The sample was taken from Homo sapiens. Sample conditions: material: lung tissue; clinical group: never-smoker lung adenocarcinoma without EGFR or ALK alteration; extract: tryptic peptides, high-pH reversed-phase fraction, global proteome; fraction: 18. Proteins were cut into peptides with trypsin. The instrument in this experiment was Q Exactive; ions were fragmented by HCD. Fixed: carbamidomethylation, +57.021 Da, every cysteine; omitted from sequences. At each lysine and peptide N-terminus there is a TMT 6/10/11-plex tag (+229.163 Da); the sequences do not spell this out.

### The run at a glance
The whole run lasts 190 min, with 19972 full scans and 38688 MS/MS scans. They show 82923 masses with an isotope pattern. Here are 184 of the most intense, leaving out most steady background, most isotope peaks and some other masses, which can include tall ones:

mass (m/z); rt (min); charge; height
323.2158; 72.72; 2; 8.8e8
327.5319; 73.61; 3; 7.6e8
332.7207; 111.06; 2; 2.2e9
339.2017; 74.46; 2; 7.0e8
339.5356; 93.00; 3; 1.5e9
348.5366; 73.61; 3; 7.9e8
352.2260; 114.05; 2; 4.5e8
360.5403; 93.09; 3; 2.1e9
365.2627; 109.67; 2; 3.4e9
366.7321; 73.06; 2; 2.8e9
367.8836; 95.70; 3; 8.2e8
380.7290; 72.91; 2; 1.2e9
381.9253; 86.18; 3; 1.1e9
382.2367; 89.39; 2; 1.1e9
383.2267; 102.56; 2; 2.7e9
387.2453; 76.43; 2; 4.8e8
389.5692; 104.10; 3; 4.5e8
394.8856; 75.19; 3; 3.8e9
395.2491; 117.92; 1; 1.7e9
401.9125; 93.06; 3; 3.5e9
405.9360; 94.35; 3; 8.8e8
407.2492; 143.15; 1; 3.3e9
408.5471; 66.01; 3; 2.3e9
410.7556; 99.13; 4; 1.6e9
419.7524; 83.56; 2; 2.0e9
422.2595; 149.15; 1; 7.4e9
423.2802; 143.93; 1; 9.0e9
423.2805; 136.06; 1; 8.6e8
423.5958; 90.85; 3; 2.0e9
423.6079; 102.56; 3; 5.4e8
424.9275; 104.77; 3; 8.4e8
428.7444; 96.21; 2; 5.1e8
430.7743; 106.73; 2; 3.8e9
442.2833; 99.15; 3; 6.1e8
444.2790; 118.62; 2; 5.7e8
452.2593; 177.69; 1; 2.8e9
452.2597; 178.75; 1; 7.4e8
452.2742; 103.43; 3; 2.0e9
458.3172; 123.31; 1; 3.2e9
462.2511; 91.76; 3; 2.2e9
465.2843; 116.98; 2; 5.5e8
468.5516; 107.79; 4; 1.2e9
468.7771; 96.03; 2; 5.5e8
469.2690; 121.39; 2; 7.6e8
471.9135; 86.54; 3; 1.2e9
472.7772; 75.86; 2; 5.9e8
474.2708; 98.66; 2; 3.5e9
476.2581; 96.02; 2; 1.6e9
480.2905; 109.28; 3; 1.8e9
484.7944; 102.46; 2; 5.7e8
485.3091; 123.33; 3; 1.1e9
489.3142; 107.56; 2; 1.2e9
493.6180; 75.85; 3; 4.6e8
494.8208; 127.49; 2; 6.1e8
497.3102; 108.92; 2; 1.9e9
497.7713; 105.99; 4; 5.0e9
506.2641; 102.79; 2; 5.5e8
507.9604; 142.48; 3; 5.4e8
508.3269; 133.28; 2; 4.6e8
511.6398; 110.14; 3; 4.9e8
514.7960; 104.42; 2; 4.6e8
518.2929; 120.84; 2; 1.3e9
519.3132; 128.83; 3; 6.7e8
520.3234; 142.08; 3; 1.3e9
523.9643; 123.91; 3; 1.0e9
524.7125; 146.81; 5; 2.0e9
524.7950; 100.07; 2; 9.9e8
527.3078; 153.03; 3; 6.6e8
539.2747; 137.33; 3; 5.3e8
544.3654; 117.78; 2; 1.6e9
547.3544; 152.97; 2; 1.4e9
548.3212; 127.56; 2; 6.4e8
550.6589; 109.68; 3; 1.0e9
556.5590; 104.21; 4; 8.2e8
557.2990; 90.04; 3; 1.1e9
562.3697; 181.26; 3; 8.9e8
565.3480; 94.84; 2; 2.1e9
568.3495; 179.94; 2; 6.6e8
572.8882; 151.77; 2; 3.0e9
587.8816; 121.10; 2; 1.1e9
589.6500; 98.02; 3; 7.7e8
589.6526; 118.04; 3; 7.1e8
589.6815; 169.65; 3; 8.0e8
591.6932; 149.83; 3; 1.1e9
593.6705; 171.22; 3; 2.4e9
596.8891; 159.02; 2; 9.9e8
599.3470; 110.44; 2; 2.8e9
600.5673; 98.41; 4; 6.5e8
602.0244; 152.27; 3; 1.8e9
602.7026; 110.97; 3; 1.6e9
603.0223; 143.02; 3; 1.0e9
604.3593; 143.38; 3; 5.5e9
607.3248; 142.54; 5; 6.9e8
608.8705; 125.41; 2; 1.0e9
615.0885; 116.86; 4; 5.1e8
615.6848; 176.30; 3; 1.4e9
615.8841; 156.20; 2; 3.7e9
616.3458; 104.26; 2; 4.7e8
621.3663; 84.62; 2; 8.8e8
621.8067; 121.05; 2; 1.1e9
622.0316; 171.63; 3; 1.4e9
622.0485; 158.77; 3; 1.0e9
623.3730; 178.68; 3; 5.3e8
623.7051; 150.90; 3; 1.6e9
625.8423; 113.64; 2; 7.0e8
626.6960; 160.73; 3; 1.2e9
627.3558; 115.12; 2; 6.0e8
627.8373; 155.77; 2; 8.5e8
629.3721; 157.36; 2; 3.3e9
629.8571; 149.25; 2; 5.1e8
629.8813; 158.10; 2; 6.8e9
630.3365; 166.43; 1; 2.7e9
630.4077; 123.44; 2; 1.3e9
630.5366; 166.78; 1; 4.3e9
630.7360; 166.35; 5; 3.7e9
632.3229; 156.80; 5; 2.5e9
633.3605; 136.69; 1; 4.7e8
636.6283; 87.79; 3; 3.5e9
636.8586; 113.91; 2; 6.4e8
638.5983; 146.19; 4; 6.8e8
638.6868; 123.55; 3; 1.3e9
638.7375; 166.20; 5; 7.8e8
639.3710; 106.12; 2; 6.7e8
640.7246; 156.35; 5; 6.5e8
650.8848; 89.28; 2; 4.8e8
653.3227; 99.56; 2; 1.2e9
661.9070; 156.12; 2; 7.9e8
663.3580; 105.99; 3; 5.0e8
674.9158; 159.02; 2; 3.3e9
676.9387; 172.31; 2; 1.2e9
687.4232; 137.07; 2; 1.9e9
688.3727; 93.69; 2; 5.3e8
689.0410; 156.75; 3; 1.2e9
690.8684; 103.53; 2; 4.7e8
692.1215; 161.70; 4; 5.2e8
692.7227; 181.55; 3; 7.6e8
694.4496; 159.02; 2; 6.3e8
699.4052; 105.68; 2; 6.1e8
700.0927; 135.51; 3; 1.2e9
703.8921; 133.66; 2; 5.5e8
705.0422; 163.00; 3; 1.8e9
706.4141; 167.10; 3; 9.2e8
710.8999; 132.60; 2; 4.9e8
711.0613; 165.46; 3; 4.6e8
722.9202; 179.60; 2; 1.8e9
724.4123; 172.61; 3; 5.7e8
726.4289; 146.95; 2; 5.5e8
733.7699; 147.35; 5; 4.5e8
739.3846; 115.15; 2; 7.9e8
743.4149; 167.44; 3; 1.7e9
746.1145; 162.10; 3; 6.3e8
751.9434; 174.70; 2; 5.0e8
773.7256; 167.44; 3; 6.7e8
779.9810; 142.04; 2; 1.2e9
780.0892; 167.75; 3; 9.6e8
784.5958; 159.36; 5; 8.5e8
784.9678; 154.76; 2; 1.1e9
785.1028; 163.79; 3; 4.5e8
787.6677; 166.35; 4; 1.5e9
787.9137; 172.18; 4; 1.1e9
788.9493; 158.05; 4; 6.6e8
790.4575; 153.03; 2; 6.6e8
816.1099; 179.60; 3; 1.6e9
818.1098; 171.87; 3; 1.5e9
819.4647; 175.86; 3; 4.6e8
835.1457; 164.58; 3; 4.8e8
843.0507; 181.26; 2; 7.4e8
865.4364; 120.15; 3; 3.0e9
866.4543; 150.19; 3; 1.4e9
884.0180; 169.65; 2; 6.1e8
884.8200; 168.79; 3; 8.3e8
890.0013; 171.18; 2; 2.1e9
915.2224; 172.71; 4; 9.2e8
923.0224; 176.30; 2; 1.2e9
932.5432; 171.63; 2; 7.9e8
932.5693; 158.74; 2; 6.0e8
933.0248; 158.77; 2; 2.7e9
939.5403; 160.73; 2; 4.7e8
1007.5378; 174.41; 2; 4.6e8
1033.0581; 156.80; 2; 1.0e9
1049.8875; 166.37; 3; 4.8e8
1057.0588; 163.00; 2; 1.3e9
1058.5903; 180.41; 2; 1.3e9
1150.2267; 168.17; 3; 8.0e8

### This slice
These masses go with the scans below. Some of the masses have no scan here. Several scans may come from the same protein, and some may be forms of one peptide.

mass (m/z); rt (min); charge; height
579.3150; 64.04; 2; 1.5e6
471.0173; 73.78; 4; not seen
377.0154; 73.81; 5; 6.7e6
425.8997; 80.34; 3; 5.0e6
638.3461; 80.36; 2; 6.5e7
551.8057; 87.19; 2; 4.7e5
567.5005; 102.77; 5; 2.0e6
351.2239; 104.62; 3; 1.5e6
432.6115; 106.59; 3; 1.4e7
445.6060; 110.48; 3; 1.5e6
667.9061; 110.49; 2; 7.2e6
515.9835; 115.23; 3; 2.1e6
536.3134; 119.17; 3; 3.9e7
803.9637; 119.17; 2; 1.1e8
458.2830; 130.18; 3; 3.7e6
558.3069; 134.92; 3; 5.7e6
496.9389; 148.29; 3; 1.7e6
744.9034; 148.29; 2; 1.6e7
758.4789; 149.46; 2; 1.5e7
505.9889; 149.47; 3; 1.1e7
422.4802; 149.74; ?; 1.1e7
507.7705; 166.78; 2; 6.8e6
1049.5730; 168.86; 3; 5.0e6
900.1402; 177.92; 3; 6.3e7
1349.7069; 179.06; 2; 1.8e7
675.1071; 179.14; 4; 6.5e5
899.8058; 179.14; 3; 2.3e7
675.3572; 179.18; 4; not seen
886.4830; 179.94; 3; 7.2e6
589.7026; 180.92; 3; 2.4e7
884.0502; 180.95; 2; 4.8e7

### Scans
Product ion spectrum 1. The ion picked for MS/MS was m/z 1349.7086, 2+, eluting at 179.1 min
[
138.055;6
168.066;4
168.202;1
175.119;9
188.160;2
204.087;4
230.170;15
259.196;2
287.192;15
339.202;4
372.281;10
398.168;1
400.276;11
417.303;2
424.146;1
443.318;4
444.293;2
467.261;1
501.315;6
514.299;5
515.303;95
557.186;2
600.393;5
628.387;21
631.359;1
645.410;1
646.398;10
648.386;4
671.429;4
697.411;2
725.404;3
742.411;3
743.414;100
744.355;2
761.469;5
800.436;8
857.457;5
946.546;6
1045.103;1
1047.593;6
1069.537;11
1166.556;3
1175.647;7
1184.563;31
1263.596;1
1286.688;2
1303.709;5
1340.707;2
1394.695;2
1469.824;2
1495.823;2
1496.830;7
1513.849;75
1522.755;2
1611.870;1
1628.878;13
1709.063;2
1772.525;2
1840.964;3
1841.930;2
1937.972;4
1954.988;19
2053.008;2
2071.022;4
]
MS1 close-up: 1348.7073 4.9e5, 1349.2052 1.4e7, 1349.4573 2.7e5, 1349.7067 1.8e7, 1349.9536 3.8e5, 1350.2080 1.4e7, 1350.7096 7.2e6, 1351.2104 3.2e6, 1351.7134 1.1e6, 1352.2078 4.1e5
Hits:
* GLDLN(+0.98)GGPDDPLQQTGQLFGGLVR as its M+1 isotope [very likely]
Assignments: 743.41 (b5) | 515.30 (b3) | 1513.85 (y14) | 1184.56 (b10) | 628.39 (b4) | 1954.99 (y19) | 230.17 (cleaved tag) | 287.19 (b1) | 1628.88 (y15) | 400.28 (b2) | 1069.54 (b9) | 372.28 (a2) | 175.12 (y1) | 800.44 (b6) | 1496.83 (y14-NH3) | 1175.65 (y11) | 501.32 (y5) | 946.55 (y9) | 1047.59 (y10) | 1303.71 (y12) | 600.39 (a4) | 857.46 (b7) | 761.47 (y7) | 648.39 (y6) | 1937.97 (y19-NH3) | 339.20 (internal PLQ) | 725.40 (b5-H2O) | 1840.96 (y17) | 1166.56 (b10-H2O) | 2053.01 (y20-NH3) | 1394.70 (b12) | 444.29 (y4) | 1286.69 (y12-NH3) | 1522.76 (b13) | 259.20 (a1) | 467.26 (internal PLQQ) | 1263.60 (b11-H2O) | 631.36 (y6-NH3)

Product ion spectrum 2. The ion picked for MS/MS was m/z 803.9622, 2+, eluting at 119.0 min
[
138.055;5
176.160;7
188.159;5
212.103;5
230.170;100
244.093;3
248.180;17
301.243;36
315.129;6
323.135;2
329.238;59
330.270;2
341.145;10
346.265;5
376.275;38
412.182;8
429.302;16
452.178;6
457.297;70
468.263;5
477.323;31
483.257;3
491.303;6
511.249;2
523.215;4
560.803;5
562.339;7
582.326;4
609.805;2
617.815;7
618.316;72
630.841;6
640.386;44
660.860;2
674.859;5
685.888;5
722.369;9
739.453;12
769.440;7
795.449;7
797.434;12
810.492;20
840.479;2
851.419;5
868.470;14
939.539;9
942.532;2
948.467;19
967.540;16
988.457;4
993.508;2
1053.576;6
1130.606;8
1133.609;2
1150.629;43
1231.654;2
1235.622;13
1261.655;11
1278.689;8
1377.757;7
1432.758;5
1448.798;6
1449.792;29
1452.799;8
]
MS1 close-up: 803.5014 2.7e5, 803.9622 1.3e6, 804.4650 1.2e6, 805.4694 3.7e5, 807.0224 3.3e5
Hits:
* VQPNEAVYTK [near certain]
Assignments: 230.17 (cleaved tag) | 457.30 (b2) | 329.24 (b1) | 640.39 (y3) | 1150.63 (y8) | 376.28 (y1) | 301.24 (a1) | 477.32 (y2) | 810.49 (y5) | 429.30 (a2) | 967.54 (b7) | 868.47 (b6) | 739.45 (y4) | 797.43 (b5) | 1261.66 (y9-NH3) | 341.15 (internal PNE) | 939.54 (y6) | 1278.69 (y9) | 1130.61 (b8) | 412.18 (internal PNEA) | 795.45 (p-NH3²⁺) | 769.44 (a5) | 1053.58 (y7) | 315.13 (internal NEA) | 630.84 (y9-H2O²⁺) | 212.10 (internal PN) | 244.09 (internal NE) | 1231.65 (b9) | 511.25 (internal PNEAV) | 323.14 (internal PNE-H2O) | 840.48 (a6) | 1133.61 (y8-NH3)

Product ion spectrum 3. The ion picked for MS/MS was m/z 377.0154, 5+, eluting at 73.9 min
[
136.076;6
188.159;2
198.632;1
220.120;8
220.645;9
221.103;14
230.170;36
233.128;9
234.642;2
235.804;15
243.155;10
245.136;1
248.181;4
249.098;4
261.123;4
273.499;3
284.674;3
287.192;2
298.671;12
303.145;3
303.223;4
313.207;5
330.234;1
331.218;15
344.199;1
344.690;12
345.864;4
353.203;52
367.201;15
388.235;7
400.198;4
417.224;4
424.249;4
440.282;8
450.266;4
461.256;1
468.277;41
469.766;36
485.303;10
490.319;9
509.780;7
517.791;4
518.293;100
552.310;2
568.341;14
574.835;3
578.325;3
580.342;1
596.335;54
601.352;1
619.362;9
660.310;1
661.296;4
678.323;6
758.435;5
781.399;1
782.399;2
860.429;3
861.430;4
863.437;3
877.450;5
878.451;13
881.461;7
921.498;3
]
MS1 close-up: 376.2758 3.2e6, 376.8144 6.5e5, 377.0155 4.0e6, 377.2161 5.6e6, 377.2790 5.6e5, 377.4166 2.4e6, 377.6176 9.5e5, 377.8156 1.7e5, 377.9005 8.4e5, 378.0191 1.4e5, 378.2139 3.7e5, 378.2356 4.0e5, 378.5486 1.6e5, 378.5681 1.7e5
Hits:
* THQHIPYRENK [near certain]
Assignments: 518.29 (y6²⁺) | 596.34 (b3) | 468.28 (b2) | 469.77 (y5²⁺) | 230.17 (cleaved tag) | 331.22 (b1) | 367.20 (b4²⁺) | 568.34 (a3) | 298.67 (b3²⁺) | 233.13 (internal PY-CO) | 619.36 (y3) | 490.32 (y2) | 440.28 (a2) | 509.78 (y6-NH3²⁺) | 388.24 (y4²⁺) | 136.08 (immonium Y) | 758.44 (y4-NH3) | 450.27 (b2-H2O) | 303.22 (a1) | 417.22 (internal PYR) | 345.86 (y6³⁺) | 261.12 (internal PY) | 574.84 (y7²⁺) | 578.33 (b3-H2O) | 921.50 (y5-NH3) | 234.64 (b2²⁺) | 660.31 (internal PYREN) | 245.14 (b4³⁺) | 461.26 (y5-NH3²⁺) | 601.35 (y3-H2O)

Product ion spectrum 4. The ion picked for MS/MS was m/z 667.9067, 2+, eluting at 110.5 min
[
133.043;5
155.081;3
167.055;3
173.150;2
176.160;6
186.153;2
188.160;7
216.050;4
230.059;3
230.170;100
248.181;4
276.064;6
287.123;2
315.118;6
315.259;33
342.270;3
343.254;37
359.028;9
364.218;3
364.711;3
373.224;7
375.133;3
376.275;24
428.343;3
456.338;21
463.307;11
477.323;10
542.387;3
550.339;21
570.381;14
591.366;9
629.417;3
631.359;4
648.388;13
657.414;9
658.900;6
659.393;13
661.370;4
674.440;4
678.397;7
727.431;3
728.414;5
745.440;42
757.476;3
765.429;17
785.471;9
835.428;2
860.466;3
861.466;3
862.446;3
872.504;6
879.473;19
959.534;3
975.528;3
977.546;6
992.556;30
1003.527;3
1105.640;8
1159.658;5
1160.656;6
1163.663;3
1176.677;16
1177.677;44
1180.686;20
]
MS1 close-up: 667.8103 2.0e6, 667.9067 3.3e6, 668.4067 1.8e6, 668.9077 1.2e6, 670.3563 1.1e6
Hits:
* ILNSQSSK [near certain]
Assignments: 230.17 (cleaved tag) | 343.25 (b1) | 315.26 (a1) | 992.56 (y7) | 376.28 (y1) | 550.34 (y3) | 456.34 (b2) | 879.47 (y6) | 765.43 (y5) | 570.38 (b3) | 659.39 (p-NH3²⁺) | 463.31 (y2) | 785.47 (b5) | 657.41 (b4) | 678.40 (y4) | 658.90 (p-H2O²⁺) | 872.50 (b6) | 661.37 (y4-NH3) | 959.53 (b7) | 757.48 (a5) | 629.42 (a4) | 862.45 (y6-NH3) | 861.47 (y6-H2O) | 542.39 (a3) | 428.34 (a2) | 975.53 (y7-NH3)

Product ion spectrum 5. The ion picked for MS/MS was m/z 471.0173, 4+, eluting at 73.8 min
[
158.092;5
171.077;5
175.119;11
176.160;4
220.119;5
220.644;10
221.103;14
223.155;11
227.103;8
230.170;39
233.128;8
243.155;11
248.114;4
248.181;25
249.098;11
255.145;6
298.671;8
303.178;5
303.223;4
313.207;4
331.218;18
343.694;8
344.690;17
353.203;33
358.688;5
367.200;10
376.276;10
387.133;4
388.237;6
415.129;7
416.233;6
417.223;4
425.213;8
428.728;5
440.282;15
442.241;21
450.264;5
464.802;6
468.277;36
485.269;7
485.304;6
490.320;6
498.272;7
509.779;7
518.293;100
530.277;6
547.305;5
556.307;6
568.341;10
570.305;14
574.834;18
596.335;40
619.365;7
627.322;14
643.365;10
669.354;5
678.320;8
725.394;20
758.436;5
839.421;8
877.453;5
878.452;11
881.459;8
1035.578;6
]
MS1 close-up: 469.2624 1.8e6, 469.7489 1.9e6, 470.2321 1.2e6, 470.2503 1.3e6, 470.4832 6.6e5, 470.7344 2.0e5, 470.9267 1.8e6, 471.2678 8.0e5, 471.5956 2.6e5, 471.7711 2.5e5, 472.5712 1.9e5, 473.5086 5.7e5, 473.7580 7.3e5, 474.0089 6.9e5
Same neutral mass as scan 3, in a different charge state and at about the same time. Recurring here: scan 3's b3, b3²⁺, b4²⁺, y2, y3, y4²⁺, y6²⁺ and y7²⁺.
Hits:
* THQHIPYRENK [near certain]
Assignments: 518.29 (y6²⁺) | 596.34 (b3) | 230.17 (cleaved tag) | 468.28 (b2) | 331.22 (b1) | 574.83 (y7²⁺) | 440.28 (a2) | 568.34 (a3) | 376.28 (y1) | 367.20 (b4²⁺) | 643.37 (y8²⁺) | 298.67 (b3²⁺) | 619.37 (y3) | 509.78 (y6-NH3²⁺) | 490.32 (y2) | 1035.58 (y6) | 388.24 (y4²⁺) | 450.26 (b2-H2O) | 758.44 (y4-NH3) | 358.69 (b4-NH3²⁺) | 303.22 (a1) | 417.22 (internal PYR)

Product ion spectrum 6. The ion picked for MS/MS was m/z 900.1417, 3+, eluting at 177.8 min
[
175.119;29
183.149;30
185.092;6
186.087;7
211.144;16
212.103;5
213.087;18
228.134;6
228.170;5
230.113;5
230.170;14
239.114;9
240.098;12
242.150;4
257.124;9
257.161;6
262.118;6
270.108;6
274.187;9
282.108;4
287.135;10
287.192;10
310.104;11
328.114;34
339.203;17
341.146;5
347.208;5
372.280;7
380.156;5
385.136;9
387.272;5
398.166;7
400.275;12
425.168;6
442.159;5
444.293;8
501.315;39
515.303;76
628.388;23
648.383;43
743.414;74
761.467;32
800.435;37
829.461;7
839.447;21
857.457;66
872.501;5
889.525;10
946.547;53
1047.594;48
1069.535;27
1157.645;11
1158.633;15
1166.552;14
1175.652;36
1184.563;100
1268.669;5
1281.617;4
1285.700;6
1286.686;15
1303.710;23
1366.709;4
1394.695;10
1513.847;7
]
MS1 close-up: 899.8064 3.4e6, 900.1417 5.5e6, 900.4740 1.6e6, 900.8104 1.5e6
Hits:
* GLDLN(+0.98)GGPDDPLQQTGQLFGGLVR as its M+1 isotope [very likely]
Assignments: 1184.56 (b10) | 515.30 (b3) | 743.41 (b5) | 857.46 (b7) | 946.55 (y9) | 1047.59 (y10) | 648.38 (y6) | 501.32 (y5) | 800.44 (b6) | 1175.65 (y11) | 328.11 (internal PDD) | 761.47 (y7) | 183.15 (internal PL-CO) | 175.12 (y1) | 1069.54 (b9) | 1303.71 (y12) | 628.39 (b4) | 839.45 (b7-H2O) | 213.09 (internal PD) | 339.20 (internal PLQ) | 211.14 (internal PL) | 1286.69 (y12-NH3) | 1158.63 (y11-NH3) | 230.17 (cleaved tag) | 1166.55 (b10-H2O) | 400.28 (b2) | 1157.65 (y11-H2O) | 287.14 (internal QTG) | 1394.70 (b12) | 287.19 (b1) | 889.53 (y8) | 385.14 (internal GPDD) | 257.12 (internal QQ) | 274.19 (y2) | 444.29 (y4) | 186.09 (internal GQ) | 1513.85 (y14) | 829.46 (a7) | 372.28 (a2) | 257.16 (y2-NH3) | 228.13 (internal GGL) | 185.09 (internal PD-CO) | 270.11 (internal GPD) | 425.17 (internal PDDP) | 1285.70 (y12-H2O) | 262.12 (internal FGG) | 212.10 (internal GGP) | 872.50 (y8-NH3) | 230.11 (internal QT) | 387.27 (y3) | 1281.62 (b11) | 242.15 (internal LQ) | 1366.71 (a12)

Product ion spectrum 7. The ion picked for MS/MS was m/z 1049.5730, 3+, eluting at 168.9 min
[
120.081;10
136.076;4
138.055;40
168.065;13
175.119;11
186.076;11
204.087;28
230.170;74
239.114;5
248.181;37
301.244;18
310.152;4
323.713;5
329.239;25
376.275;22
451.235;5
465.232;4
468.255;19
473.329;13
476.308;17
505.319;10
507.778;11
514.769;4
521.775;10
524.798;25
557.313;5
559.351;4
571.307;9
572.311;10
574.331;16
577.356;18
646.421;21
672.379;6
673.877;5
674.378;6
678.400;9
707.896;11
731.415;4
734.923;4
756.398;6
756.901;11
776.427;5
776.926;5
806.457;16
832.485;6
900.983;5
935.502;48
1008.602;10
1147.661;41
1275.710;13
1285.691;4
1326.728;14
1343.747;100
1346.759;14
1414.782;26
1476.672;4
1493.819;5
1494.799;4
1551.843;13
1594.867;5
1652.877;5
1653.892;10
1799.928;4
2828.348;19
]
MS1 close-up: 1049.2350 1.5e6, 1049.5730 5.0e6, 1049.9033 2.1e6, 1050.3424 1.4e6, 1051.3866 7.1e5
Hits:
* VFTTQELVQAFTHAPATLEADRGGK as its M+1 isotope [near certain]
Assignments: 1343.75 (y11) | 230.17 (cleaved tag) | 935.50 (b6) | 1147.66 (b8) | 1414.78 (y12) | 329.24 (b1) | 376.28 (y1) | 646.42 (y4) | 577.36 (b3) | 301.24 (a1) | 476.31 (b2) | 806.46 (b5) | 1346.76 (b10) | 1326.73 (y11-NH3) | 1275.71 (b9) | 1551.84 (y13) | 707.90 (y12²⁺) | 1653.89 (y14+i) | 120.08 (immonium F) | 678.40 (b4) | 672.38 (y11²⁺) | 832.49 (y6) | 776.93 (y13²⁺+i) | 776.43 (y13²⁺) | 323.71 (y4²⁺) | 1652.88 (y14) | 1493.82 (b11) | 239.11 (internal TH) | 1594.87 (b12) | 559.35 (b3-H2O) | 310.15 (internal THA)

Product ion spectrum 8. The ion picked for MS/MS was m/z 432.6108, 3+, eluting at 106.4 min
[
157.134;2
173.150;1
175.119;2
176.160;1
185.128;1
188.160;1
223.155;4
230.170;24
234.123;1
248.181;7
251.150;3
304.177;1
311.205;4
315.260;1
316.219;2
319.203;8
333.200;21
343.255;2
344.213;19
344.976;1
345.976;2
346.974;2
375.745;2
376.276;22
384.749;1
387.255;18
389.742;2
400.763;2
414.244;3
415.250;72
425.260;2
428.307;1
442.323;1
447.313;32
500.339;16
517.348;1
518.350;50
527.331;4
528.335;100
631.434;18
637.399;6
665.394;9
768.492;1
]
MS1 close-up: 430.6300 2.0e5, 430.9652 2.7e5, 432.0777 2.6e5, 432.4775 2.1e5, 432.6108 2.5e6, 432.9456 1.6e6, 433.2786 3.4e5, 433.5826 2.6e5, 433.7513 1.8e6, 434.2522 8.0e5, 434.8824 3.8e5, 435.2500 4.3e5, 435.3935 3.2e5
Hits:
* NALHLAAK [near certain]
Assignments: 528.34 (b3) | 415.25 (b2) | 518.35 (y3) | 447.31 (y2) | 230.17 (cleaved tag) | 376.28 (y1) | 333.20 (b4²⁺) | 344.21 (b1) | 631.43 (y4) | 387.26 (a2) | 500.34 (a3) | 665.39 (b4) | 637.40 (a4) | 223.16 (internal LH-CO) | 251.15 (internal LH) | 316.22 (y4²⁺) | 157.13 (internal AL-CO) | 389.74 (b5²⁺) | 425.26 (b6²⁺) | 185.13 (internal AL) | 384.75 (y5²⁺) | 768.49 (y5)

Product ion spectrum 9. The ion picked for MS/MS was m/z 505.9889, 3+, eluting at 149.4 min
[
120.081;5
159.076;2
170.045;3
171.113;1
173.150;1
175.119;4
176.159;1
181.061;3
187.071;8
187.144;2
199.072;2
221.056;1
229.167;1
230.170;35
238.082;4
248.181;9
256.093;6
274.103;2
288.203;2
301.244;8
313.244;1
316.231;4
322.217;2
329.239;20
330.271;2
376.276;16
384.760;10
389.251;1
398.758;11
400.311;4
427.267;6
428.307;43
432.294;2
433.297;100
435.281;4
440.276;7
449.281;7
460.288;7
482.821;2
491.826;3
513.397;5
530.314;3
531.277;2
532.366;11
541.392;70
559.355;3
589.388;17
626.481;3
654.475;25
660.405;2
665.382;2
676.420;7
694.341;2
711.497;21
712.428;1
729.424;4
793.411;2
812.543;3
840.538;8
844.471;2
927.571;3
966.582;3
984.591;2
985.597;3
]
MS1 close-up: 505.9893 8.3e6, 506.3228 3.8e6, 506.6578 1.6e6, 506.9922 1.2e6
Hits:
* VVLIGESGVGK [near certain]
Assignments: 433.30 (y2) | 541.39 (b3) | 428.31 (b2) | 230.17 (cleaved tag) | 654.48 (b4) | 711.50 (b5) | 329.24 (b1) | 589.39 (y4) | 376.28 (y1) | 532.37 (y3) | 301.24 (a1) | 840.54 (b6) | 187.07 (internal GE) | 676.42 (y5) | 256.09 (internal GES-H2O) | 513.40 (a3) | 400.31 (a2) | 812.54 (a6) | 927.57 (b7) | 985.60 (b8+i) | 626.48 (a4) | 966.58 (b8-H2O) | 984.59 (b8) | 274.10 (internal GES) | 844.47 (y7-H2O) | 159.08 (internal GE-CO) | 171.11 (internal IG)

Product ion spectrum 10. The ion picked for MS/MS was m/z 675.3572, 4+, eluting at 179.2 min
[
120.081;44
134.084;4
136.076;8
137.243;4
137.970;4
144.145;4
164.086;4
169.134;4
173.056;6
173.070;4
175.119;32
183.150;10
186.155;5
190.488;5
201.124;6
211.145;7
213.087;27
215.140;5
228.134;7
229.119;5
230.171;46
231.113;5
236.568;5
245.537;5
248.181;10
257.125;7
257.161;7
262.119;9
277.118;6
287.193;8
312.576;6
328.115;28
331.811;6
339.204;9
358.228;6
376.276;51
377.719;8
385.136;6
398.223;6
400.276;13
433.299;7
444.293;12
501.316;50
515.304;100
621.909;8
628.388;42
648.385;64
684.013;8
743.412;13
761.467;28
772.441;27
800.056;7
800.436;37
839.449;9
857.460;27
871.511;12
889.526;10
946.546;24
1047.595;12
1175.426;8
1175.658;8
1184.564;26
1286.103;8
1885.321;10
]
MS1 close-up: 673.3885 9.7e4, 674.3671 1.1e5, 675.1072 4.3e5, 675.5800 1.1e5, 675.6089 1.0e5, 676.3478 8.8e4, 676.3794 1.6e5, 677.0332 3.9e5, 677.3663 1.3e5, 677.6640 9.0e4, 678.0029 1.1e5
Hits:
* GLDLN(+0.98)GGPDDPLQQTGQLFGGLVR as its M+1 isotope [very likely]
Assignments: 515.30 (b3) | 648.39 (y6) | 501.32 (y5) | 230.17 (cleaved tag) | 120.08 (immonium F) | 628.39 (b4) | 800.44 (b6) | 175.12 (y1) | 761.47 (y7) | 328.12 (internal PDD) | 857.46 (b7) | 772.44 (a6) | 213.09 (internal PD) | 1184.56 (b10) | 946.55 (y9) | 743.41 (b5) | 400.28 (b2) | 444.29 (y4) | 1047.60 (y10) | 889.53 (y8) | 183.15 (internal PL-CO) | 839.45 (b7-H2O) | 262.12 (internal FGG) | 339.20 (internal PLQ) | 287.19 (b1) | 1175.66 (y11) | 228.13 (internal GGL) | 257.13 (internal QQ) | 257.16 (y2-NH3) | 211.15 (internal PL) | 173.06 (internal N(+0.98)G) | 385.14 (internal GPDD) | 201.12 (internal LD-CO) | 229.12 (internal LD)

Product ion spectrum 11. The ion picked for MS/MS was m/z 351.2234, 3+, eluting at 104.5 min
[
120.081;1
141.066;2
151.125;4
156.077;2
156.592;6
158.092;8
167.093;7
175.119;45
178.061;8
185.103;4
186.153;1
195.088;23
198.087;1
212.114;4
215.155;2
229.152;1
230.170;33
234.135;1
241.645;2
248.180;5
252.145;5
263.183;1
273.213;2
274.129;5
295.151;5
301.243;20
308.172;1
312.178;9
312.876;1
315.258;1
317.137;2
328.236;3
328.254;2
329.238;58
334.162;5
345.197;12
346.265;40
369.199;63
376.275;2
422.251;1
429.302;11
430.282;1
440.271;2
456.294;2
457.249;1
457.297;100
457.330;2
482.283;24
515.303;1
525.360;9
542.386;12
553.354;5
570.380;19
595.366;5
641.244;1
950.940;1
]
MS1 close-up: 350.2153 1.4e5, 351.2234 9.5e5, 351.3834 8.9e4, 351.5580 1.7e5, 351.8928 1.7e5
Hits:
* VQLLGHR [near certain]
Assignments: 457.30 (b2) | 369.20 (y3) | 329.24 (b1) | 175.12 (y1) | 230.17 (cleaved tag) | 482.28 (y4) | 195.09 (internal GH) | 301.24 (a1) | 570.38 (b3) | 542.39 (a3) | 429.30 (a2) | 312.18 (y2) | 158.09 (y1-NH3) | 167.09 (internal GH-CO) | 156.59 (y2²⁺) | 553.35 (b3-NH3) | 295.15 (y2-NH3) | 595.37 (y5) | 185.10 (y3²⁺) | 241.65 (y4²⁺) | 440.27 (b2-NH3) | 308.17 (internal LGH)

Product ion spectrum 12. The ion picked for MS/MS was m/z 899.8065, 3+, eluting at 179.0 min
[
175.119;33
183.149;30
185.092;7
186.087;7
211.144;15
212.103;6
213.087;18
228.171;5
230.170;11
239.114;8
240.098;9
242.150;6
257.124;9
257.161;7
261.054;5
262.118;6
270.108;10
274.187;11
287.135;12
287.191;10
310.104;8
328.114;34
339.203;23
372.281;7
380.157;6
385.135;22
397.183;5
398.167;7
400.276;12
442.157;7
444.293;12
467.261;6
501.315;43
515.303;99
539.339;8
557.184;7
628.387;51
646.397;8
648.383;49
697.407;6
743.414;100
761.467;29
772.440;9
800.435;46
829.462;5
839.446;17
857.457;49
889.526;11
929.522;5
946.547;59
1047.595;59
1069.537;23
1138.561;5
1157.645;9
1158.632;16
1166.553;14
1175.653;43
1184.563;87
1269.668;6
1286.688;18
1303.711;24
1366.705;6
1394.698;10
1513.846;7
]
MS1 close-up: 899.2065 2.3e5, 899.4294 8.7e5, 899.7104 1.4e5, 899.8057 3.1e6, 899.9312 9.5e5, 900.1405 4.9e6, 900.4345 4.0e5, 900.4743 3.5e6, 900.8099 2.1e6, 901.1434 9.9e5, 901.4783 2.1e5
Hits:
* GLDLN(+0.98)GGPDDPLQQTGQLFGGLVR [near certain]
Assignments: 743.41 (b5) | 515.30 (b3) | 1184.56 (b10) | 946.55 (y9) | 1047.60 (y10) | 628.39 (b4) | 857.46 (b7) | 648.38 (y6) | 800.44 (b6) | 501.32 (y5) | 1175.65 (y11) | 328.11 (internal PDD) | 175.12 (y1) | 183.15 (internal PL-CO) | 761.47 (y7) | 1303.71 (y12) | 339.20 (internal PLQ) | 1069.54 (b9) | 385.14 (internal GPDD) | 1286.69 (y12-NH3) | 213.09 (internal PD) | 839.45 (b7-H2O) | 1158.63 (y11-NH3) | 211.14 (internal PL) | 1166.55 (b10-H2O) | 400.28 (b2) | 287.14 (internal QTG) | 444.29 (y4) | 274.19 (y2) | 889.53 (y8) | 230.17 (cleaved tag) | 1394.70 (b12) | 287.19 (b1) | 270.11 (internal GPD) | 772.44 (a6) | 257.12 (internal QQ) | 1157.65 (y11-H2O) | 257.16 (y2-NH3) | 1513.85 (y14) | 186.09 (internal GQ) | 185.09 (internal PD-CO) | 372.28 (a2) | 467.26 (internal PLQQ) | 242.15 (internal LQ) | 1366.71 (a12) | 212.10 (internal GGP) | 262.12 (internal FGG) | 829.46 (a7) | 929.52 (y9-NH3)

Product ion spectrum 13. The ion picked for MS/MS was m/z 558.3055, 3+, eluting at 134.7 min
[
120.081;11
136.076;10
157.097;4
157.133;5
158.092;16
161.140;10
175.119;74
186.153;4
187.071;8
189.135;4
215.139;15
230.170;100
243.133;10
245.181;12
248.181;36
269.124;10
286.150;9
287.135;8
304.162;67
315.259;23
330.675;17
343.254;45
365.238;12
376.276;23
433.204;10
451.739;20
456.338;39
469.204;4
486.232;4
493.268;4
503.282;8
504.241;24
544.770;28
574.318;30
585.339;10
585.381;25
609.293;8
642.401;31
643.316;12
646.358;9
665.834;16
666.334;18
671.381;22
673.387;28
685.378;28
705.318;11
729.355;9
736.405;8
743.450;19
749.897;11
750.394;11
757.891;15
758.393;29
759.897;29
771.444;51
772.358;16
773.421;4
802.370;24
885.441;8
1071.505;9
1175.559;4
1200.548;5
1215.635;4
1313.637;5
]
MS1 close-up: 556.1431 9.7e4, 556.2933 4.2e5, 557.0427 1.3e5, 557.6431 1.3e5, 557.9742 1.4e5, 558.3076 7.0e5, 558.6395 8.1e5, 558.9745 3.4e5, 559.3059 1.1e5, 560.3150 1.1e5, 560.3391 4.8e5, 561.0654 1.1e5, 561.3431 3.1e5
Hits:
* ILEGELERAEER [near certain]
Assignments: 230.17 (cleaved tag) | 175.12 (y1) | 304.16 (y2) | 771.44 (b5) | 343.25 (b1) | 456.34 (b2) | 642.40 (b4) | 685.38 (b10²⁺) | 544.77 (y9²⁺) | 585.38 (b3) | 504.24 (y4) | 315.26 (a1) | 451.74 (y7²⁺) | 743.45 (a5) | 666.33 (y11²⁺+i) | 330.68 (y5²⁺) | 665.83 (y11²⁺) | 772.36 (y6-NH3) | 158.09 (y1-NH3) | 215.14 (internal LE-CO) | 643.32 (y5-NH3) | 750.39 (b11²⁺+i) | 749.90 (b11²⁺) | 243.13 (internal LE) | 433.20 (y3) | 585.34 (b8²⁺) | 1071.51 (y9-NH3) | 286.15 (y2-H2O) | 287.14 (y2-NH3) | 609.29 (y10²⁺) | 885.44 (y7-NH3) | 187.07 (internal EG) | 1313.64 (y11-NH3) | 1200.55 (y10-NH3) | 486.23 (y4-H2O)

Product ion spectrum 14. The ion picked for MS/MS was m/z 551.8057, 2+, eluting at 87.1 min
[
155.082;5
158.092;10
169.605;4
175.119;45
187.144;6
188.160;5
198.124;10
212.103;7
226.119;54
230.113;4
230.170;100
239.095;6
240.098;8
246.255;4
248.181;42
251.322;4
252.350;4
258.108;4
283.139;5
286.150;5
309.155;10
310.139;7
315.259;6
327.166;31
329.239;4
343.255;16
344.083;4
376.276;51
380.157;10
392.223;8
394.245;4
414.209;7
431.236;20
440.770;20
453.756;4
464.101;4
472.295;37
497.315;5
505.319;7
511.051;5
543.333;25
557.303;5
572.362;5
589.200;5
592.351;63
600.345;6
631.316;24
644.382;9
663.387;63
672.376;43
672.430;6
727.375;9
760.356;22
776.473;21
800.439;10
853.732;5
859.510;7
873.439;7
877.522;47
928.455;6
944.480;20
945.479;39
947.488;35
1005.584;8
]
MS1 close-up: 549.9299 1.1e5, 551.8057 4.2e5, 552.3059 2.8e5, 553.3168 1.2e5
Hits:
* LEAEQQR [very likely]
Assignments: 230.17 (cleaved tag) | 175.12 (y1) | 672.38 (b4) | 472.30 (b2) | 543.33 (b3) | 631.32 (y5) | 760.36 (y6) | 431.24 (y3) | 343.26 (b1) | 158.09 (y1-NH3) | 800.44 (b5) | 644.38 (a4) | 414.21 (y3-NH3) | 315.26 (a1) | 286.15 (y2-NH3)

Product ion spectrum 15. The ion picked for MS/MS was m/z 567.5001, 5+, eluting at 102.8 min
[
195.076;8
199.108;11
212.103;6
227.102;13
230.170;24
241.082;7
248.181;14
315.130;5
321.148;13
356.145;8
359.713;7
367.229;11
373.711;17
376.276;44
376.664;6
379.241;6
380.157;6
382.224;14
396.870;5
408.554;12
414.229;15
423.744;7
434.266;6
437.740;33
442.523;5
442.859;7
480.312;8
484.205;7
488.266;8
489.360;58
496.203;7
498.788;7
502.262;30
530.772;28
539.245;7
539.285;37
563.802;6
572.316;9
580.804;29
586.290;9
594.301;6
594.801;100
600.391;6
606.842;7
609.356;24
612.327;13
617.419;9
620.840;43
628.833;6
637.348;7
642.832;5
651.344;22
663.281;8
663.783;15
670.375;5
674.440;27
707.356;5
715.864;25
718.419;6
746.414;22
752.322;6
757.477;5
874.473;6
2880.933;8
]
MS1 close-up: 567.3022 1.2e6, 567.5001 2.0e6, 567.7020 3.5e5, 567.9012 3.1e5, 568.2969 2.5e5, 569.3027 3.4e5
Hits:
* HLEHQEGQLEVPEEQM(+15.99)GQLK [very likely]
Assignments: 594.80 (b8²⁺) | 489.36 (y2) | 376.28 (y1) | 437.74 (b5²⁺) | 502.26 (b6²⁺) | 530.77 (b7²⁺) | 674.44 (y4) | 715.86 (b10²⁺) | 230.17 (cleaved tag) | 609.36 (b3) | 746.41 (b4) | 651.34 (b9²⁺) | 373.71 (b4²⁺) | 227.10 (internal PE) | 367.23 (b1) | 199.11 (internal PE-CO) | 586.29 (b8-NH3²⁺) | 617.42 (y3) | 480.31 (b2) | 356.15 (internal PEE) | 484.21 (internal PEEQ) | 718.42 (a4) | 600.39 (y3-NH3) | 874.47 (b5) | 642.83 (b9-NH3²⁺) | 315.13 (internal QEG) | 396.87 (b8³⁺) | 757.48 (y5-CH4SO) | 707.36 (b10-NH3²⁺)

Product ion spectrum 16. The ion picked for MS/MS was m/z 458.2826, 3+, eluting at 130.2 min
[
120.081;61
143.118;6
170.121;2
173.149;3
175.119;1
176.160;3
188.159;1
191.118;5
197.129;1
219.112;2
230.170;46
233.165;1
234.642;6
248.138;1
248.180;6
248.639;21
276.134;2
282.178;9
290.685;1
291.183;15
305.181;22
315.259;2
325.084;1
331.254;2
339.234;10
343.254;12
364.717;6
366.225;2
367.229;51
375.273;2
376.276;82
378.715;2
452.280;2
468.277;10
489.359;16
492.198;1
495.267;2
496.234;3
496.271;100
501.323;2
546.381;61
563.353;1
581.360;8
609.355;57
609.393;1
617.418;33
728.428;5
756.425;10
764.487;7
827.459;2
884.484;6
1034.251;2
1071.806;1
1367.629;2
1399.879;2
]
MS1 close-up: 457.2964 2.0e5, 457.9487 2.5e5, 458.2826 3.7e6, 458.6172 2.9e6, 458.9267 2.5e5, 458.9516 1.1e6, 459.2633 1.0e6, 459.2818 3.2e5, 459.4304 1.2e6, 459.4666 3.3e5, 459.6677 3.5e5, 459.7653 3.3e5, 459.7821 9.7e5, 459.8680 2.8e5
Hits:
* HELFAGIK [near certain]
Assignments: 496.27 (b2) | 376.28 (y1) | 546.38 (y3) | 120.08 (immonium F) | 609.36 (b3) | 367.23 (b1) | 230.17 (cleaved tag) | 617.42 (y4) | 305.18 (b3²⁺) | 248.64 (b2²⁺) | 489.36 (y2) | 756.43 (b4) | 468.28 (a2) | 339.23 (a1) | 581.36 (a3) | 764.49 (y5) | 884.48 (b6) | 191.12 (internal FA-CO) | 728.43 (a4) | 378.72 (b4²⁺) | 452.28 (p-H2O³⁺) | 827.46 (b5) | 276.13 (internal FAG) | 219.11 (internal FA)

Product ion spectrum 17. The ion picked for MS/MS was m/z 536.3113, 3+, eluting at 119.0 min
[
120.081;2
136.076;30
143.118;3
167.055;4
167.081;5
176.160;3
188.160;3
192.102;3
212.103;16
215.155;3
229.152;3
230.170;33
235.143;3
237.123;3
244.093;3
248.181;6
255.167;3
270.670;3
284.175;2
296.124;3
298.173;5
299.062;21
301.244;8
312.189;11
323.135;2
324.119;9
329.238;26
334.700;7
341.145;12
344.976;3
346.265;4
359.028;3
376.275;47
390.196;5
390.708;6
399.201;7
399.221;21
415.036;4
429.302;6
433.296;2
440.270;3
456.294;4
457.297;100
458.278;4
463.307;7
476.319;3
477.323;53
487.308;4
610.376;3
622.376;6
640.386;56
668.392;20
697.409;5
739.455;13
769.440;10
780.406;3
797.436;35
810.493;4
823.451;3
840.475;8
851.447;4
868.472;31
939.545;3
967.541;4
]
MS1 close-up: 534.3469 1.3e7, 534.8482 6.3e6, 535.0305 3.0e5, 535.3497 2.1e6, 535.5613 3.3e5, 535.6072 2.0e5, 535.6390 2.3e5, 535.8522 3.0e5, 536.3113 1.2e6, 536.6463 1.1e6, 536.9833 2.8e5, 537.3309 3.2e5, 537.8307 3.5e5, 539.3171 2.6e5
The same neutral mass as scan 2, at another charge and at about the same time. Recurring here: scan 2's b5, b6, b7, y1, y2, y3, y4 and y5.
Hits:
* VQPNEAVYTK [near certain]
Assignments: 457.30 (b2) | 640.39 (y3) | 477.32 (y2) | 376.28 (y1) | 797.44 (b5) | 230.17 (cleaved tag) | 868.47 (b6) | 136.08 (immonium Y) | 329.24 (b1) | 668.39 (b4) | 212.10 (internal PN) | 739.46 (y4) | 341.15 (internal PNE) | 769.44 (a5) | 301.24 (a1) | 840.48 (a6) | 622.38 (y3-H2O) | 429.30 (a2) | 967.54 (b7) | 810.49 (y5) | 851.45 (b6-NH3) | 244.09 (internal NE) | 780.41 (b5-NH3) | 440.27 (b2-NH3) | 939.55 (a7) | 323.14 (internal PNE-H2O)

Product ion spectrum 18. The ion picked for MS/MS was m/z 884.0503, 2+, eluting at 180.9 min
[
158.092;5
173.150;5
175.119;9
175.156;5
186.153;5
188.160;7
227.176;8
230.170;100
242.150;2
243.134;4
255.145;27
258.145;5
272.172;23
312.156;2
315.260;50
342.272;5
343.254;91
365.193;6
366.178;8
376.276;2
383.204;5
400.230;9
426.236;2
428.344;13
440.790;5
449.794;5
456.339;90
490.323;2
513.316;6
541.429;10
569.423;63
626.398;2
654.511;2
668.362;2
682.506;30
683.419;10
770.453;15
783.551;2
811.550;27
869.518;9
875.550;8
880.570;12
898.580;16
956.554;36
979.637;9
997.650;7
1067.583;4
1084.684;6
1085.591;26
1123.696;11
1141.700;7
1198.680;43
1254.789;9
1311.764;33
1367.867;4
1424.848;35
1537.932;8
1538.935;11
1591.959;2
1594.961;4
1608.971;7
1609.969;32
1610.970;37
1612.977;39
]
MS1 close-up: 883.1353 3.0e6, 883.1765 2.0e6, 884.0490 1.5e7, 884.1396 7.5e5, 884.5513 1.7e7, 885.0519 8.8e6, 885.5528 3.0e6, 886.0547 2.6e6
Hits:
* LLLLESVSGLLQPR [near certain]
Assignments: 230.17 (cleaved tag) | 343.25 (b1) | 456.34 (b2) | 569.42 (b3) | 315.26 (a1) | 1198.68 (y11) | 956.55 (y9) | 1424.85 (y13) | 1311.76 (y12) | 682.51 (b4) | 255.15 (y2-NH3) | 811.55 (b5) | 1085.59 (y10) | 272.17 (y2) | 898.58 (b6) | 770.45 (y7) | 428.34 (a2) | 880.57 (b6-H2O) | 1123.70 (b9-H2O) | 541.43 (a3) | 683.42 (y6) | 1254.79 (b10) | 979.64 (b7-H2O) | 175.12 (y1) | 869.52 (y8) | 400.23 (y3) | 227.18 (internal LL) | 997.65 (b7) | 1141.70 (b9) | 513.32 (y4) | 1084.68 (b8) | 158.09 (y1-NH3) | 383.20 (y3-NH3) | 258.15 (internal SGL) | 243.13 (internal LE) | 1367.87 (b11) | 1067.58 (y10-H2O) | 242.15 (internal LQ) | 654.51 (a4) | 626.40 (y5) | 783.55 (a5)

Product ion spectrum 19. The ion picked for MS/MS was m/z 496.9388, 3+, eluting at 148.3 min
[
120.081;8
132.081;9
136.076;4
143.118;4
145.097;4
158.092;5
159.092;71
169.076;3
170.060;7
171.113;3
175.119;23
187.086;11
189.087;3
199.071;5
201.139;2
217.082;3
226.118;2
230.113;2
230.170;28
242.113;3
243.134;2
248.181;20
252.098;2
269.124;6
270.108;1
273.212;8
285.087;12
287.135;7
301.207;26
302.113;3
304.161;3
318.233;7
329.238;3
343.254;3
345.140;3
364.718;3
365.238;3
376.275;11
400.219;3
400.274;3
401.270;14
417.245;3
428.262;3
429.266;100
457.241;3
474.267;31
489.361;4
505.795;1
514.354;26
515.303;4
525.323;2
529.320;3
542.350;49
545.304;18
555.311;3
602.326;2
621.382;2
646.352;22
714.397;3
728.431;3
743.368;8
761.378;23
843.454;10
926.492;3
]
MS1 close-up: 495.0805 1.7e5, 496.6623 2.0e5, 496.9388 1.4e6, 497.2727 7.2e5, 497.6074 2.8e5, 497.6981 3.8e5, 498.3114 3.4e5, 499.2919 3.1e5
Hits:
* AQIWDTAGLER [near certain]
Assignments: 429.27 (b2) | 159.09 (immonium W) | 542.35 (b3) | 474.27 (y4) | 230.17 (cleaved tag) | 514.35 (a3) | 301.21 (b1) | 761.38 (y7) | 175.12 (y1) | 646.35 (y6) | 545.30 (y5) | 401.27 (a2) | 843.45 (b5) | 273.21 (a1) | 743.37 (y7-H2O) | 287.14 (y2-NH3) | 158.09 (y1-NH3) | 199.07 (internal DT-H2O) | 143.12 (internal GL-CO) | 417.25 (y3) | 304.16 (y2) | 457.24 (y4-NH3) | 400.22 (y3-NH3) | 345.14 (internal DTAG) | 189.09 (internal DT-CO) | 217.08 (internal DT) | 171.11 (internal GL) | 302.11 (internal WD) | 926.49 (b6-H2O) | 728.43 (b4) | 243.13 (internal LE) | 525.32 (b3-NH3) | 230.11 (internal TAG)

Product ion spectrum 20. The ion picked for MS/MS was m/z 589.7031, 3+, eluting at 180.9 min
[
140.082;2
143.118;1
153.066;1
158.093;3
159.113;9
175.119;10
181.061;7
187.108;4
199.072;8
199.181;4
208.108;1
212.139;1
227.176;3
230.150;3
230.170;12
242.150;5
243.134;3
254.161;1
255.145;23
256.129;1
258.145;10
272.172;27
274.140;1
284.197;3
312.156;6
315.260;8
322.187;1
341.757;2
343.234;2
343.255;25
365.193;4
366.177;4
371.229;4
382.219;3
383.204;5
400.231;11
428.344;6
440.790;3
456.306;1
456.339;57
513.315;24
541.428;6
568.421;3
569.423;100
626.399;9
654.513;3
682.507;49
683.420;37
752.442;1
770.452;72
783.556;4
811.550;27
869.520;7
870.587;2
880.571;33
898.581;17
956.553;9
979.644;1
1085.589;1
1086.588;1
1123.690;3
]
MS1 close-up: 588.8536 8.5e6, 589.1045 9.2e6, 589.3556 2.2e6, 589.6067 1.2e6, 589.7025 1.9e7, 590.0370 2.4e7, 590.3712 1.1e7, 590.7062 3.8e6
The same neutral mass as scan 18, at another charge and at about the same time. Recurring here: scan 18's y3, y4, y5, y6, y7, y8, y9 and y10.
Hits:
* LLLLESVSGLLQPR [near certain]
Assignments: 569.42 (b3) | 770.45 (y7) | 456.34 (b2) | 682.51 (b4) | 683.42 (y6) | 880.57 (b6-H2O) | 811.55 (b5) | 272.17 (y2) | 343.26 (b1) | 513.32 (y4) | 255.15 (y2-NH3) | 898.58 (b6) | 230.17 (cleaved tag) | 400.23 (y3) | 258.15 (internal SGL) | 175.12 (y1) | 159.11 (internal SV-CO) | 626.40 (y5) | 956.55 (y9) | 315.26 (a1) | 869.52 (y8) | 541.43 (a3) | 428.34 (a2) | 242.15 (internal LQ) | 383.20 (y3-NH3) | 371.23 (internal SGLL) | 199.18 (internal LL-CO) | 783.56 (a5) | 187.11 (internal SV) | 158.09 (y1-NH3) | 654.51 (a4) | 1123.69 (b9-H2O) | 243.13 (internal LE) | 382.22 (y3-H2O) | 227.18 (internal LL) | 284.20 (internal GLL) | 870.59 (a6) | 274.14 (internal SVS) | 752.44 (y7-H2O) | 256.13 (internal SVS-H2O) | 979.64 (b7-H2O) | 1086.59 (y10+i) | 254.16 (y2-H2O) | 1085.59 (y10)

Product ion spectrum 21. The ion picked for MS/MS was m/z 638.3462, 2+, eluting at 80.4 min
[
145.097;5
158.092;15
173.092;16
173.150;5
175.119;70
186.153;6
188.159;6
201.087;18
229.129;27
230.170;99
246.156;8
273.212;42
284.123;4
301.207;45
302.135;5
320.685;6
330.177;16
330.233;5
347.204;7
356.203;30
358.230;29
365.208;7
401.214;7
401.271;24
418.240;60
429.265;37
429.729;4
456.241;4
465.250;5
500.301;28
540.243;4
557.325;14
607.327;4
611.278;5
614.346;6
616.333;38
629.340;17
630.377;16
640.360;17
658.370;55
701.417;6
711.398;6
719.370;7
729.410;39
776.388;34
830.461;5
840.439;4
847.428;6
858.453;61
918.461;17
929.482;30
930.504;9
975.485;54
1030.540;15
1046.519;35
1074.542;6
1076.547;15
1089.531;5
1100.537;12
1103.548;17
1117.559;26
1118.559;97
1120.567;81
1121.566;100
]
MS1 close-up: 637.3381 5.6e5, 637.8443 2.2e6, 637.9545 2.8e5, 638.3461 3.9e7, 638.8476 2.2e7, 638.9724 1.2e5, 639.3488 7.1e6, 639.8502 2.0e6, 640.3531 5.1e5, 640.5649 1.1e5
Hits:
* AGAAGTAEATAR [near certain]
Assignments: 230.17 (cleaved tag) | 175.12 (y1) | 858.45 (b8) | 418.24 (y4) | 658.37 (b6) | 975.49 (y11) | 301.21 (b1) | 273.21 (a1) | 729.41 (b7) | 429.27 (b3) | 776.39 (y8) | 929.48 (b9) | 358.23 (b2) | 500.30 (b4) | 229.13 (y2-NH3) | 401.27 (a3) | 201.09 (internal AE) | 629.34 (p-H2O²⁺) | 918.46 (y10) | 640.36 (b6-H2O) | 173.09 (internal TA) | 330.18 (y3-NH3) | 630.38 (a6) | 1030.54 (b10) | 158.09 (y1-NH3) | 557.33 (b5) | 246.16 (y2) | 347.20 (y3) | 401.21 (y4-NH3) | 719.37 (y7) | 847.43 (y9) | 701.42 (a7) | 711.40 (b7-H2O) | 330.23 (a2) | 145.10 (internal TA-CO) | 830.46 (a8) | 302.14 (internal TAE) | 840.44 (b8-H2O) | 284.12 (internal TAE-H2O)

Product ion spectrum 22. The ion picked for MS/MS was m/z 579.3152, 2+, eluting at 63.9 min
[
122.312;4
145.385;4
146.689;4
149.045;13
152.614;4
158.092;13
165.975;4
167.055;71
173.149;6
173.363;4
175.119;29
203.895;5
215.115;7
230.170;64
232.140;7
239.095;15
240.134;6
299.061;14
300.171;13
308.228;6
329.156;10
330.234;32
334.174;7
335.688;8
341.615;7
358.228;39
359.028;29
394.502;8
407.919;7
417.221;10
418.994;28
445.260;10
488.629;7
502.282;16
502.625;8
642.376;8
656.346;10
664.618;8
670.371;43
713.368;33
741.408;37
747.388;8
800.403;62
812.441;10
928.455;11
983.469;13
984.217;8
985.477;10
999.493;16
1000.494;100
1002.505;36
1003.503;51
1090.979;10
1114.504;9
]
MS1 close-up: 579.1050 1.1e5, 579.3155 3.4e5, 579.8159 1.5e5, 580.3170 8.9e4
Hits:
* QSGPAAANGR [near certain]
Assignments: 230.17 (cleaved tag) | 800.40 (y9) | 670.37 (b5) | 358.23 (b1) | 741.41 (b6) | 713.37 (y8) | 330.23 (a1) | 175.12 (y1) | 502.28 (b3) | 158.09 (y1-NH3) | 445.26 (b2) | 417.22 (y4) | 329.16 (y3-NH3) | 656.35 (y7) | 812.44 (b7) | 642.38 (a5) | 232.14 (y2) | 215.12 (y2-NH3) | 240.13 (internal PAA)

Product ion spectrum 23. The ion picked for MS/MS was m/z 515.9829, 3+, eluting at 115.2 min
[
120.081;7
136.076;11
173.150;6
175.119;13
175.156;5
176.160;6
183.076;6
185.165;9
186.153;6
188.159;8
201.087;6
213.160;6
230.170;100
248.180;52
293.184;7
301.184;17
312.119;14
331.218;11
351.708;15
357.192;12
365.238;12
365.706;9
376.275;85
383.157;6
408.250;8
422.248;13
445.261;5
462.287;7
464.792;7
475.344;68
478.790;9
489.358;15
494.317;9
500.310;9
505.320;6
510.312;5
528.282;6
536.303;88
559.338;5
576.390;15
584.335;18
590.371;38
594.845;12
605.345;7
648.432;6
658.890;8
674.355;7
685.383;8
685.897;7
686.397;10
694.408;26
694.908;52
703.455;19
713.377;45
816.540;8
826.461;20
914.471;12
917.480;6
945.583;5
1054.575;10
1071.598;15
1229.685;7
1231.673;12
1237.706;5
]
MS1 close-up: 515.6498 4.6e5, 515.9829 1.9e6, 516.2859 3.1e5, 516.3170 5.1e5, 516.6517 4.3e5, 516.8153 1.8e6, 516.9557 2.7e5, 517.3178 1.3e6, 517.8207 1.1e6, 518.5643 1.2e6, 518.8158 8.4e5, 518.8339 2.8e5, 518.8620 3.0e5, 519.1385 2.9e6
Hits:
* TNRELLDVK [near certain]
Assignments: 230.17 (cleaved tag) | 536.30 (b7²⁺) | 376.28 (y1) | 475.34 (y2) | 713.38 (b4-NH3) | 590.37 (y3) | 826.46 (b5-NH3) | 703.46 (y4) | 584.34 (b3-NH3) | 301.18 (b3²⁺) | 1071.60 (b7) | 422.25 (b5²⁺) | 357.19 (b4-NH3²⁺) | 331.22 (b1) | 1054.58 (b7-NH3) | 365.71 (b4²⁺) | 478.79 (b6²⁺) | 816.54 (y5) | 945.58 (y6) | 445.26 (b2) | 510.31 (p-NH3³⁺)

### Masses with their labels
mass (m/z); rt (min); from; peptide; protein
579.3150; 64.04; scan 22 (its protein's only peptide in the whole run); QSGPAAANGR; ZNRF2 (rests on one peptide)
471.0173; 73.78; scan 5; THQHIPYRENK; CSNK1D (or a close relative)
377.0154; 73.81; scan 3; THQHIPYRENK; CSNK1D (or a close relative)
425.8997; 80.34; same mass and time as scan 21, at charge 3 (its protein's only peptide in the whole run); AGAAGTAEATAR; BCAM (rests on one peptide)
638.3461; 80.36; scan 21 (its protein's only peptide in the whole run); AGAAGTAEATAR; BCAM (rests on one peptide)
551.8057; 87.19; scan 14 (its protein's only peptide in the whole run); LEAEQQR; CNTROB (rests on one peptide)
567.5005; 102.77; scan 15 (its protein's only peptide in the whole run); HLEHQEGQLEVPEEQM(+15.99)GQLK; IVL (rests on one peptide)
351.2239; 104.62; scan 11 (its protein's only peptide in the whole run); VQLLGHR; ANKS1A (rests on one peptide)
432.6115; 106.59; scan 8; NALHLAAK; UACA (or a close relative)
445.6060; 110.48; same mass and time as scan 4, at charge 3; ILNSQSSK; COG2
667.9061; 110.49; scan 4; ILNSQSSK; COG2
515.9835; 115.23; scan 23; TNRELLDVK; UACA
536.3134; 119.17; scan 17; VQPNEAVYTK; G6PD
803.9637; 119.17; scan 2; VQPNEAVYTK; G6PD
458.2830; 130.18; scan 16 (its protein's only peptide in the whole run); HELFAGIK; FARS2 (rests on one peptide)
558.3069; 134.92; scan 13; ILEGELERAEER; TPM4
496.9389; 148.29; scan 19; AQIWDTAGLER; RAB25
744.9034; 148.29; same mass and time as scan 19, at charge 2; AQIWDTAGLER; RAB25
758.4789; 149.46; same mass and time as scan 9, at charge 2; VVLIGESGVGK; RAB25
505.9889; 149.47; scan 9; VVLIGESGVGK; RAB25
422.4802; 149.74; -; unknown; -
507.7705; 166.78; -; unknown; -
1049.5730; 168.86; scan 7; VFTTQELVQAFTHAPATLEADRGGK as its M+1 isotope; AHSA1
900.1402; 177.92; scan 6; GLDLN(+0.98)GGPDDPLQQTGQLFGGLVR as its M+1 isotope; SLC4A1
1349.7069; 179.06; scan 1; GLDLN(+0.98)GGPDDPLQQTGQLFGGLVR as its M+1 isotope; SLC4A1
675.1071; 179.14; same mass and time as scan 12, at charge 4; GLDLN(+0.98)GGPDDPLQQTGQLFGGLVR; SLC4A1
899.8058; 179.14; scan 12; GLDLN(+0.98)GGPDDPLQQTGQLFGGLVR; SLC4A1
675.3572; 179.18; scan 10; GLDLN(+0.98)GGPDDPLQQTGQLFGGLVR as its M+1 isotope; SLC4A1
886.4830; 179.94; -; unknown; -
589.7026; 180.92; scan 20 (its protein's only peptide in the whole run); LLLLESVSGLLQPR; PELP1 (rests on one peptide)
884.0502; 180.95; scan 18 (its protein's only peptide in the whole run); LLLLESVSGLLQPR; PELP1 (rests on one peptide)

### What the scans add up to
- Scans 8 and 23: 2 peptides of Uveal autoantigen with coiled-coil domains and ankyrin repeats (UACA, Q9BZF9). These scans cover residues 103-110 and 879-887 of its 1416 residues. 1 of the peptides could also come from a close relative.
- Scans 9 and 19: 2 peptides of Ras-related protein Rab-25 (RAB25, P57735). These scans cover residues 15-25 and 63-73 of its 213 residues.